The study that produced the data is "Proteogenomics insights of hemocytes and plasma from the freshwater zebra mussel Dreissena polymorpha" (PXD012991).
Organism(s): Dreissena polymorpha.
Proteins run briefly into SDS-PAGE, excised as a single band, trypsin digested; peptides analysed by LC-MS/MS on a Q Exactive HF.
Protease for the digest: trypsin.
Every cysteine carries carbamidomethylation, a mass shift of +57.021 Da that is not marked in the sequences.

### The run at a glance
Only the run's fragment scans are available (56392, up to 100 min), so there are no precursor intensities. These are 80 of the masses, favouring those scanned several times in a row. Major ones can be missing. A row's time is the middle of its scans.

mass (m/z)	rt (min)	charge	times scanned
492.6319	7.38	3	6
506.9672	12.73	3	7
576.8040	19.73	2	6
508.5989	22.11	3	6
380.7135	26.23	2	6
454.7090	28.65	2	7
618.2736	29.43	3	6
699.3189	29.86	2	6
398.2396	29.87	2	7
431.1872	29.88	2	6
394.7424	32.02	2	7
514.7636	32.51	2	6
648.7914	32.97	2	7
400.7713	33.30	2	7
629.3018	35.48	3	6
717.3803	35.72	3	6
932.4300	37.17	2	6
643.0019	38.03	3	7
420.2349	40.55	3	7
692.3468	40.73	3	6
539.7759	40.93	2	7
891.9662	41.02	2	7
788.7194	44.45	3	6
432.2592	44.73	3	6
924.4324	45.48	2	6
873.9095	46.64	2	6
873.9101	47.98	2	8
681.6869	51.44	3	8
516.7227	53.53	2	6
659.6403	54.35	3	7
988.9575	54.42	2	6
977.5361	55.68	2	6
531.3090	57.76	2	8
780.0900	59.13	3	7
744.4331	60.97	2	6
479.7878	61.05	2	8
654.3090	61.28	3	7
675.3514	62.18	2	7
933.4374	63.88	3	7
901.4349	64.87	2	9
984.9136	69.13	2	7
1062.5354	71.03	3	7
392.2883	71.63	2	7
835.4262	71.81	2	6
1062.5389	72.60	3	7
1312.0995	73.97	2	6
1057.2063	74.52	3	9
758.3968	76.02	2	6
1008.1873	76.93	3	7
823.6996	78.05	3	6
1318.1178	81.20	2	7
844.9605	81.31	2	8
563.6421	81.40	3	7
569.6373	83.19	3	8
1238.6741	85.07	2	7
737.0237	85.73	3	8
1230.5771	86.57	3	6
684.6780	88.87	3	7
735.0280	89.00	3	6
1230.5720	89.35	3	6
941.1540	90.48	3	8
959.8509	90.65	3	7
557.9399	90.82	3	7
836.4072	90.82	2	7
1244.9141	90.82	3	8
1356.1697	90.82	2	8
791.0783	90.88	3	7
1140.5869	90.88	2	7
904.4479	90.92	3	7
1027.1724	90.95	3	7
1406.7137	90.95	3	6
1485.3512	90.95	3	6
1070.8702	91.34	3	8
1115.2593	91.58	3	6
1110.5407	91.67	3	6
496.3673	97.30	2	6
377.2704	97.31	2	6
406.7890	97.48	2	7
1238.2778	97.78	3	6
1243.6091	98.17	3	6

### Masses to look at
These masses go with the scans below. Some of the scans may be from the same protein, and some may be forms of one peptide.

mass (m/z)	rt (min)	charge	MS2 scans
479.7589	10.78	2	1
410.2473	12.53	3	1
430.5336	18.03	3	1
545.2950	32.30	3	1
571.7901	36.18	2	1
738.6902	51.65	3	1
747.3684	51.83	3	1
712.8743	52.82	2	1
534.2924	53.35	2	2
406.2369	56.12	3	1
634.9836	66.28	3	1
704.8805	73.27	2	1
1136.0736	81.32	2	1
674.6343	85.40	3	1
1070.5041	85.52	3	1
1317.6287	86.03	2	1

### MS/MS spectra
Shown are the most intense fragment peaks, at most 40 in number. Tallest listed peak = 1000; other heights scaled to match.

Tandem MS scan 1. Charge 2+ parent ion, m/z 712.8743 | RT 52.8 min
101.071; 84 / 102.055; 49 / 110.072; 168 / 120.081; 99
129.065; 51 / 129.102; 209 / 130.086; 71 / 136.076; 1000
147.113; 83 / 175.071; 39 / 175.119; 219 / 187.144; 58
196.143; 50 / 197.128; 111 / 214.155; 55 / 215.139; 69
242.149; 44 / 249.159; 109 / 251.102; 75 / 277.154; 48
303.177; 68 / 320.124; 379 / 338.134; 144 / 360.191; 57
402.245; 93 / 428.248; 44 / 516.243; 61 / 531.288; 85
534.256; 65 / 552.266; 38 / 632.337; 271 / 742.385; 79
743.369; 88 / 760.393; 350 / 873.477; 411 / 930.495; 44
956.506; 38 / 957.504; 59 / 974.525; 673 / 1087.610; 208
Suggested sequence: SSYLTLQTEVQR (firm)
Identified fragments:
175.119: y1
303.177: y2
402.245: y3
531.288: y4
632.337: y5
760.393: y6
873.477: y7
974.525: y8
1087.610: y9
175.071: b2
338.134: b3
552.266: b5
742.385: y6-H2O
743.369: y6-NH3
956.506: y8-H2O
957.504: y8-NH3
320.124: b3-H2O
534.256: b5-H2O
187.144: LT-CO internal
197.128: LT-H2O internal
214.155: LQ-CO internal
215.139: LT internal
242.149: LQ internal
249.159: YL-CO internal
251.102: SY internal
277.154: YL internal
101.071: imm(Q)
102.055: imm(E)
136.076: imm(Y)

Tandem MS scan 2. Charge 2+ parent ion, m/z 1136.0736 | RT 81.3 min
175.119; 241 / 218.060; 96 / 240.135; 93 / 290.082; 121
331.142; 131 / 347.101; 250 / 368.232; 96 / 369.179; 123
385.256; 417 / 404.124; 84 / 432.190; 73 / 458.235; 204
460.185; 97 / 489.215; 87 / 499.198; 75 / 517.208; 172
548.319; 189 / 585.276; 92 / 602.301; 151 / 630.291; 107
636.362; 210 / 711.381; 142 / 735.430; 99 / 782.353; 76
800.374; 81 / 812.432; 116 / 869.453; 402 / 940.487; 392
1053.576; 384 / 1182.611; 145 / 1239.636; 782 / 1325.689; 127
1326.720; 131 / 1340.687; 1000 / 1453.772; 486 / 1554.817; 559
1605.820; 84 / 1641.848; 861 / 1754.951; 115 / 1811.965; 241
Suggested sequence: LGCEGLSTLTGELAGTYYPLR (firm)
Identified fragments:
175.119: y1
385.256: y3
548.319: y4
711.381: y5
812.432: y6
869.453: y7
940.487: y8
1053.576: y9
1182.611: y10
1239.636: y11
1340.687: y12
1453.772: y13
1554.817: y14
1641.848: y15
1754.951: y16
1811.965: y17
331.142: b3
460.185: b4
517.208: b5
630.291: b6
368.232: y3-NH3
499.198: b5-H2O
432.190: a4
489.215: a5
602.301: a6
218.060: GC internal
290.082: CE internal
347.101: GCE internal
404.124: GCEG internal

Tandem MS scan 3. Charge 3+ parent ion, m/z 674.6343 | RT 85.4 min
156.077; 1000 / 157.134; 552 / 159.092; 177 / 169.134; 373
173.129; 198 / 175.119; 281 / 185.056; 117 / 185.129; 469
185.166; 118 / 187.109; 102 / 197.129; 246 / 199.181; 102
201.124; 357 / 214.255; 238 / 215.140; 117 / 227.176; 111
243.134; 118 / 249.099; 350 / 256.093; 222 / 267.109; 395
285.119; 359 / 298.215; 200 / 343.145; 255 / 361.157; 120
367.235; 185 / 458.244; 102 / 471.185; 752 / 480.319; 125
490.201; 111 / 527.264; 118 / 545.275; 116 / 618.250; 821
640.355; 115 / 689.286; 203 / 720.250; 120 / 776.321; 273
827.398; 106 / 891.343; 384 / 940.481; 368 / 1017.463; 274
Suggested sequence: ALICSIEDDIDSAFGEEH as its M+1 isotope (firm)
Identified fragments:
156.077: y1
285.119: y2
471.185: y4
618.250: y5
689.286: y6
776.321: y7
891.343: y8
185.129: b2
298.215: b3
458.244: b4
545.275: b5
1017.463: b9
267.109: y2-H2O
527.264: b5-H2O
640.355: b6-H2O
157.134: a2
173.129: SI-CO internal
199.181: LI-CO internal
201.124: SI internal
215.140: IE-CO internal
227.176: LI internal
243.134: IE internal
343.145: ICS-H2O internal
361.157: ICS internal

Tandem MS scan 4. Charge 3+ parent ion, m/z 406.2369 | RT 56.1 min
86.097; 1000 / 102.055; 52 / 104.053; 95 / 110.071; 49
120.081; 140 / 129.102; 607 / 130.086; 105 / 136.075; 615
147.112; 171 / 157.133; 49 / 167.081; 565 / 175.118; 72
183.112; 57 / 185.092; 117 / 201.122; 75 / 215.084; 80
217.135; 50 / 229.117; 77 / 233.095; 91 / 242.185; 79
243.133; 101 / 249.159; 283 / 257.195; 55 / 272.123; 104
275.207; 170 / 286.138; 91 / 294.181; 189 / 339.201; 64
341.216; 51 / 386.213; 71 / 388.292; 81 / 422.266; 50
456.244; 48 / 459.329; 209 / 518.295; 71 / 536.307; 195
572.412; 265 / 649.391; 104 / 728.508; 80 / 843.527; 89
Suggested sequence: EMLDGVLAIKK (firm)
Identified fragments:
147.112: y1
275.207: y2
388.292: y3
459.329: y4
572.412: y5
728.508: y7
843.527: y8
422.266: y8++
129.102: y1-H2O
130.086: y1-NH3
257.195: y2-H2O
102.055: a1
233.095: a2
272.123: DGV internal
286.138: LDG internal
341.216: GVLA internal
86.097: imm(L/I)
104.053: imm(M)

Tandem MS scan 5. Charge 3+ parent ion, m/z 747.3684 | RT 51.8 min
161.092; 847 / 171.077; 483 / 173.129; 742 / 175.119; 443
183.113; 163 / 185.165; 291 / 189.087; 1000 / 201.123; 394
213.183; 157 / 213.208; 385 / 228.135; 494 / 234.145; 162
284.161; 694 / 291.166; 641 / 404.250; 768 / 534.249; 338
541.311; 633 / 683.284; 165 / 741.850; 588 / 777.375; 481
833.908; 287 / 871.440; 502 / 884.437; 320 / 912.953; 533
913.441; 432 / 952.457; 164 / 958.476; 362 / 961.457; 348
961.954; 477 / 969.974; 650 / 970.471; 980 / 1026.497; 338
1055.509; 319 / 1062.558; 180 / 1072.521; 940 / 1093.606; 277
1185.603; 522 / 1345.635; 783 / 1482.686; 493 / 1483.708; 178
Suggested sequence: TSLNGTLAHCINSGCLHLGSK (firm)
Identified fragments:
234.145: y2
291.166: y3
404.250: y4
541.311: y5
871.440: y8
958.476: y9
1072.521: y10
1185.603: y11
1345.635: y12
1482.686: y13
741.850: y13++
777.375: y14++
833.908: y15++
884.437: y16++
912.953: y17++
969.974: y18++
1026.497: y19++
189.087: b2
961.457: y18-NH3++
171.077: b2-H2O
284.161: b3-H2O
161.092: a2
173.129: SL-CO internal
183.113: SL-H2O internal
201.123: SL internal
228.135: LN internal
961.954: y18-NH3++ 13C
970.471: y18++ 13C

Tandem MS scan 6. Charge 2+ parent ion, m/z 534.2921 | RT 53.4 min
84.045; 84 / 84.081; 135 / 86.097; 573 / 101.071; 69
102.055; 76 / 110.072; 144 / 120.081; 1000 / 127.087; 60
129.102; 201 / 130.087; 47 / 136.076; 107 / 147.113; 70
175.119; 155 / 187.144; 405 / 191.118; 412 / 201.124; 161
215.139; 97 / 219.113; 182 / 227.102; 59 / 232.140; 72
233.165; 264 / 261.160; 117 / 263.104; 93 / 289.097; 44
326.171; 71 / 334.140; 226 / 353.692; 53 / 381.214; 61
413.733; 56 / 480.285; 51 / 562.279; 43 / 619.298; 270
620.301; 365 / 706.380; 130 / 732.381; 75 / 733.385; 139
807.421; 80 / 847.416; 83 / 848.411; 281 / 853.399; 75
Suggested sequence: FLTPEVYAK (firm)
Identified fragments:
147.113: y1
381.214: y3
480.285: y4
706.380: y6
353.692: y6++
807.421: y7
261.160: b2
129.102: y1-H2O
130.087: y1-NH3
201.124: y2-NH3
233.165: a2
187.144: LT-CO internal
215.139: LT internal
227.102: PE internal
326.171: PEV internal
84.045: imm(E-H2O)
84.081: imm(K-NH3)
86.097: imm(L/I)
102.055: imm(E)
120.081: imm(F)
136.076: imm(Y)
Likely interfering peptide: AFDIGCAVGR (2+, m/z 533.26): y1 175.119, b2 219.113, y2 232.140, b3 334.140, y5 562.279, y6 619.298, y7 732.381, y8 847.416

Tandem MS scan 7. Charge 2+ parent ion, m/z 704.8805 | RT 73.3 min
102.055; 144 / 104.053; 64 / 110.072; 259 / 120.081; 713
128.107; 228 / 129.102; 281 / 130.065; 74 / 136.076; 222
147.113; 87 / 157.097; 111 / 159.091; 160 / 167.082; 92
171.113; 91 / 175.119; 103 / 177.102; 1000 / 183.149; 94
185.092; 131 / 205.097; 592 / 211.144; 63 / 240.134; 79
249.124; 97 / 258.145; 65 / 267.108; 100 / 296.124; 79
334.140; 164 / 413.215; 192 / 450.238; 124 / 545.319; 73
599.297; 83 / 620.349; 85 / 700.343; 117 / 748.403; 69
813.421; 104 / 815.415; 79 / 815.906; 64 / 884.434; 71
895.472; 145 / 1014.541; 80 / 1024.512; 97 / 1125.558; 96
Suggested sequence: LGLTEFQAVTAMK (firm)
Identified fragments:
147.113: y1
450.238: y4
620.349: y6
748.403: y7
895.472: y8
1024.512: y9
1125.558: y10
171.113: b2
129.102: y1-H2O
102.055: imm(E)
104.053: imm(M)
120.081: imm(F)

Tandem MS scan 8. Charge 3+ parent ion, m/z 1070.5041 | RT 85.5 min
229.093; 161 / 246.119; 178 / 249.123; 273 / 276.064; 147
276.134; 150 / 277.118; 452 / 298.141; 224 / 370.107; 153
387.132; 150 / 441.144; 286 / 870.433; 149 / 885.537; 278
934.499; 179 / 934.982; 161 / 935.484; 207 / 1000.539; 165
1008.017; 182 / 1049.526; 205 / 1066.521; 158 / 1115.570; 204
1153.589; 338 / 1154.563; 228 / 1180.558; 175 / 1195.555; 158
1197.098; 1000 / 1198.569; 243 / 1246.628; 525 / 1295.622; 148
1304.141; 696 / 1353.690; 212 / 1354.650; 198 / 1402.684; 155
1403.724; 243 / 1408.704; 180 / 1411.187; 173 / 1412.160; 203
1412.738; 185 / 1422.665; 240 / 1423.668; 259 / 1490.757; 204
Suggested sequence: GGNCDVDVSYQYLTFFLDDDERLAQIR (good)
Identified fragments:
885.537: y7
1000.539: y8
1115.570: y9
1490.757: y12
1008.017: y16++
1153.589: y18++
1197.098: y19++
1246.628: y20++
1304.141: y21++
1353.690: y22++
1411.187: y23++
229.093: b3
1295.622: y21-NH3++
1402.684: y23-NH3++
249.123: TF internal
276.064: CD internal

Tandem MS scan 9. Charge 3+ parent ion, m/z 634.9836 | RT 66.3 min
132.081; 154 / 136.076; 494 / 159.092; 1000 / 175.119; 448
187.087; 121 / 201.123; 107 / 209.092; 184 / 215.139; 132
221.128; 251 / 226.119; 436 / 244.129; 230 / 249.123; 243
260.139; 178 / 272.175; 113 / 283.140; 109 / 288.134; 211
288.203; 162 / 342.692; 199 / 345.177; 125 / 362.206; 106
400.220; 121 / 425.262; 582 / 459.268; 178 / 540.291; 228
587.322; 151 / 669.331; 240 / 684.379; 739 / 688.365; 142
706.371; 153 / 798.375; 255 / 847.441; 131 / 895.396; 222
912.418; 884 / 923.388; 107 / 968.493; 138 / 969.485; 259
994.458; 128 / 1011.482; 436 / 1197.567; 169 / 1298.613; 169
Suggested sequence: DKTFLTWVNEEDHLR (firm)
Identified fragments:
175.119: y1
288.203: y2
425.262: y3
540.291: y4
669.331: y5
798.375: y6
912.418: y7
1011.482: y8
1197.567: y9
1298.613: y10
244.129: b2
345.177: b3
706.371: b6
895.396: y7-NH3
994.458: y8-NH3
226.119: b2-H2O
587.322: b5-H2O
688.365: b6-H2O
215.139: LT internal
221.128: TF-CO internal
249.123: TF internal
260.139: TW-CO internal
288.134: TW internal
362.206: TFL internal
159.092: imm(W)
Likely interfering peptide: ISQAIKDLWYPQIGNR (3+, m/z 634.68): b2 201.123, b4 400.220, y4 459.268, y6 684.379, y7 847.441

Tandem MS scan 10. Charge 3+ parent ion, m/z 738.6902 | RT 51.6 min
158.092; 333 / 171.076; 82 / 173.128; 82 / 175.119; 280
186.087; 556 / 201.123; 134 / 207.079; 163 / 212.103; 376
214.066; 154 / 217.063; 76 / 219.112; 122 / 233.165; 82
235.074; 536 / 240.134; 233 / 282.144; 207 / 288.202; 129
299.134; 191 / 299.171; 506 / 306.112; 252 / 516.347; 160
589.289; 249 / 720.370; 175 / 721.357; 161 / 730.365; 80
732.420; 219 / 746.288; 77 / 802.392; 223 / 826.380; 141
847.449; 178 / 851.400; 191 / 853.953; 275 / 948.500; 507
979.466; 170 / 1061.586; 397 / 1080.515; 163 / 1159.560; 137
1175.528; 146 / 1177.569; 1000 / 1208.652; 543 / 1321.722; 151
Suggested sequence: M(+15.99)SASDPNSSIFLTDTDKQIK (firm)
Identified fragments:
516.347: y4
732.420: y6
847.449: y7
948.500: y8
1061.586: y9
1208.652: y10
1321.722: y11
853.953: y15++
235.074: b2
306.112: b3
171.076: b2-CH4SO
217.063: b2-H2O
207.079: a2
299.134: PNS internal
Likely interfering peptide: NALPTQMCQLATK (2+, m/z 738.37): b2 186.087, b3 299.171, y6 720.370, y8 979.466, y9 1080.515, y10 1177.569

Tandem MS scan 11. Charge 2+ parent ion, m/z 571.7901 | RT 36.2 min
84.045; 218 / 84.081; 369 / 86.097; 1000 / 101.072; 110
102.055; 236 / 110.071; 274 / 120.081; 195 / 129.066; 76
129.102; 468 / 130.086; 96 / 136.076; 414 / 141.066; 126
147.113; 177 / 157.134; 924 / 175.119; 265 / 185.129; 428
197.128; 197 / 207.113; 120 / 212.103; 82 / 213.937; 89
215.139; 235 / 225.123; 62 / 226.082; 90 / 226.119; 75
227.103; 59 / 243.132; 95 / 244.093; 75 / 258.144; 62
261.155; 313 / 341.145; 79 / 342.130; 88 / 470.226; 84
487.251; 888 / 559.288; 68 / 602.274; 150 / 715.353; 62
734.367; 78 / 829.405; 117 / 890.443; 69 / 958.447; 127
Suggested sequence: ALENIDPENK (firm)
Identified fragments:
147.113: y1
261.155: y2
487.251: y4
602.274: y5
829.405: y7
958.447: y8
185.129: b2
129.102: y1-H2O
130.086: y1-NH3
470.226: y4-NH3
157.134: a2
215.139: LE-CO internal
225.123: LE-H2O internal
226.082: EN-H2O internal
227.103: PE internal
243.132: LE internal
244.093: EN internal
341.145: PEN internal
342.130: DPE internal
84.045: imm(E-H2O)
84.081: imm(K-NH3)
86.097: imm(L/I)
102.055: imm(E)

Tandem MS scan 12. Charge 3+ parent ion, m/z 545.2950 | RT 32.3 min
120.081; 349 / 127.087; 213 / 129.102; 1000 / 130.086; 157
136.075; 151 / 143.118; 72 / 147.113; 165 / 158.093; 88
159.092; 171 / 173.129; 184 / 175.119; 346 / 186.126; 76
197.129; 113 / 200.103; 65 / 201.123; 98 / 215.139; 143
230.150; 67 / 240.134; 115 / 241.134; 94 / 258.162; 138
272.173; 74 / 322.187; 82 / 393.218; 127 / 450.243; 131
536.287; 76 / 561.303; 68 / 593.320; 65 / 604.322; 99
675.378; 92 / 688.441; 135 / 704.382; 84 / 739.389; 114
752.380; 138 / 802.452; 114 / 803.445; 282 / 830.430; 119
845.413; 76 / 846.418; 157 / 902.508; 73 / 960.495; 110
Suggested sequence: RFGSQKVDEALVQ(+0.98)R (speculative); alternatively RFGSQKVDEALVQR as its M+1 isotope (speculative); alternatively FVEGLKQLEDEKAK (speculative)
Identified fragments, assuming the first:
175.119: y1
739.389: y13++
704.382: b6
803.445: b7
158.093: y1-NH3
393.218: b7-H2O++
120.081: imm(F)

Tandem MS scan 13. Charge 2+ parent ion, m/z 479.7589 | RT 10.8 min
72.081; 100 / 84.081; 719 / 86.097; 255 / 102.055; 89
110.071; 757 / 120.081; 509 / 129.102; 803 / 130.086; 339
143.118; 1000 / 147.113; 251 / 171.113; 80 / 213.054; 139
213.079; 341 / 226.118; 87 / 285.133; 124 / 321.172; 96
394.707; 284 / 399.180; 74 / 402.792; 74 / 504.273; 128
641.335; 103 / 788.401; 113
Suggested sequence: GIFHNKDK (fair)
Identified fragments:
147.113: y1
504.273: y4
641.335: y5
321.172: y5++
788.401: y6
394.707: y6++
171.113: b2
129.102: y1-H2O
130.086: y1-NH3
143.118: a2
285.133: FH internal
399.180: FHN internal
84.081: imm(K-NH3)
86.097: imm(L/I)
110.071: imm(H)
120.081: imm(F)

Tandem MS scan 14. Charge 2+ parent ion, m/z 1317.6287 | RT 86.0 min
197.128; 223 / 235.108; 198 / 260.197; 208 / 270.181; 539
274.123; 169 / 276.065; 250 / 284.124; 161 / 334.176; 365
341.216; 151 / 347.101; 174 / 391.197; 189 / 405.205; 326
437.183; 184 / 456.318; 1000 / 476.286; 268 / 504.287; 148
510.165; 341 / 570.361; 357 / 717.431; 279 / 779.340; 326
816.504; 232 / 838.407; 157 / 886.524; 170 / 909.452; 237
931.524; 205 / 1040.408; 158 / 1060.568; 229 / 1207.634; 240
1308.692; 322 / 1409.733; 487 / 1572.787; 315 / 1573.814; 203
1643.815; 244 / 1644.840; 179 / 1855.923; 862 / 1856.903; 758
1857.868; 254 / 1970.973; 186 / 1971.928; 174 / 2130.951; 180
Suggested sequence: VGIYACDPDAYTTFEDVFNPVIK (firm)
Identified fragments:
260.197: y2
456.318: y4
570.361: y5
717.431: y6
816.504: y7
931.524: y8
1060.568: y9
1207.634: y10
1308.692: y11
1409.733: y12
1572.787: y13
1643.815: y14
1855.923: y16
2130.951: y18
270.181: b3
504.287: b5
779.340: b7
476.286: a5
197.128: PV internal
235.108: YA internal
276.065: CD internal
284.124: PDA internal
334.176: GIY internal
347.101: ACD internal
510.165: YACD internal

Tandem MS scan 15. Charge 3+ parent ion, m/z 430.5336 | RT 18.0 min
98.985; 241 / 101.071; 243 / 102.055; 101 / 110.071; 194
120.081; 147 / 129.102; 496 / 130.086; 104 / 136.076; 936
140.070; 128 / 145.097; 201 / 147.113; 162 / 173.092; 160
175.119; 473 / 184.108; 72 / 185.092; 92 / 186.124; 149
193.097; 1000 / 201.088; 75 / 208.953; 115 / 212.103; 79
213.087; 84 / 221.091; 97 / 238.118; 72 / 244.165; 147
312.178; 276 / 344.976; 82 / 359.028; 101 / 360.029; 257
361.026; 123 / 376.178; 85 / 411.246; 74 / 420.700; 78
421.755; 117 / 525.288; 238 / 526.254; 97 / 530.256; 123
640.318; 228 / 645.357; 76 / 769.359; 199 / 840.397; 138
Suggested sequence: GYQTAEDNVHR (firm)
Identified fragments:
175.119: y1
312.178: y2
411.246: y3
525.288: y4
640.318: y5
769.359: y6
840.397: y7
420.700: y7++
221.091: b2
376.178: y6-H2O++
526.254: y9-H2O++
193.097: a2
145.097: TA-CO internal
173.092: TA internal
201.088: AE internal
101.071: imm(Q)
102.055: imm(E)
110.071: imm(H)
136.076: imm(Y)

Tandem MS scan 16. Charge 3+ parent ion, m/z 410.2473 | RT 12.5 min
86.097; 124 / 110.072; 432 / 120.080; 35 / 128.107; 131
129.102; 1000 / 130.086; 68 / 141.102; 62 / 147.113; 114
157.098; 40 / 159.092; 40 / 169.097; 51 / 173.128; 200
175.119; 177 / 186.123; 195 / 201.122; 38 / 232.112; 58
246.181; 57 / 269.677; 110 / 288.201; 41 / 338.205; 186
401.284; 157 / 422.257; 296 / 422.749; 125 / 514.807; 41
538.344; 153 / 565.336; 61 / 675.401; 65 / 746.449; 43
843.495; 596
Suggested sequence: VTGKPAHHLLR (firm)
Identified fragments:
175.119: y1
288.201: y2
401.284: y3
538.344: y4
269.677: y4++
675.401: y5
338.205: y5++
746.449: y6
843.495: y7
422.257: y7++
514.807: y9++
565.336: y10++
201.122: b2
173.128: a2
141.102: PA-CO internal
169.097: PA internal
186.123: GK internal
86.097: imm(L/I)
110.072: imm(H)

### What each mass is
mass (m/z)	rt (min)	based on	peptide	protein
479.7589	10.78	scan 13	GIFHNKDK (uncertain)	Arginine kinase (A0A9D4I1A3), if the peptide is right
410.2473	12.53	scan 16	VTGKPAHHLLR	Tryptophan--tRNA ligase, cytoplasmic (A0A9D4R5M3)
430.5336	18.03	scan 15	GYQTAEDNVHR	Uncharacterized protein (A0A9D4ID56)
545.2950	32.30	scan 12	RFGSQKVDEALVQ(+0.98)R (only a guess)	Tryptophan--tRNA ligase, cytoplasmic (A0A9D4R5M3), if the peptide is right
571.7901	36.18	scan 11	ALENIDPENK	Arginine kinase (A0A9D4I1A3)
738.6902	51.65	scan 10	M(+15.99)SASDPNSSIFLTDTDKQIK	Tryptophan--tRNA ligase, cytoplasmic (A0A9D4R5M3)
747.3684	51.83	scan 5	TSLNGTLAHCINSGCLHLGSK	Arginine kinase (A0A9D4I1A3)
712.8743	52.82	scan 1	SSYLTLQTEVQR	Uncharacterized protein (A0A9D4ID56)
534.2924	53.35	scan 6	FLTPEVYAK	Arginine kinase (A0A9D4I1A3)
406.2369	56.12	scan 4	EMLDGVLAIKK	Arginine kinase (A0A9D4I1A3)
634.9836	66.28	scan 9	DKTFLTWVNEEDHLR	Arginine kinase (A0A9D4I1A3)
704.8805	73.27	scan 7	LGLTEFQAVTAMK	Arginine kinase (A0A9D4I1A3)
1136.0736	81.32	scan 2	LGCEGLSTLTGELAGTYYPLR	Arginine kinase (A0A9D4I1A3)
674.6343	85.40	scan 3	ALICSIEDDIDSAFGEEH as its M+1 isotope	Uncharacterized protein (A0A9D4ID56)
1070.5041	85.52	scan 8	GGNCDVDVSYQYLTFFLDDDERLAQIR	Tryptophan--tRNA ligase, cytoplasmic (A0A9D4R5M3)
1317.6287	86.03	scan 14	VGIYACDPDAYTTFEDVFNPVIK	Arginine kinase (A0A9D4I1A3)

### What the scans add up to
- Scans 1, 3 and 15: 3 peptides of Uncharacterized protein (DPMN_190471, A0A9D4ID56). These scans cover residues 82-93, 221-231 and 381-398 of its 398 residues.
- Scans 2, 4, 5, 6, 7, 9, 11 and 14: 8 peptides of Arginine kinase (DPMN_045310, A0A9D4I1A3). These scans cover residues 204-224, 384-396, 435-443, 449-492, 515-524, 621-635 and 746-756 of its 765 residues. Scan 13 may belong here too.
- Scans 8, 10 and 16: 3 peptides of Tryptophan--tRNA ligase, cytoplasmic (DPMN_097311, A0A9D4R5M3). These scans cover residues 62-72, 289-308 and 330-356 of its 409 residues. Scan 12 may belong here too.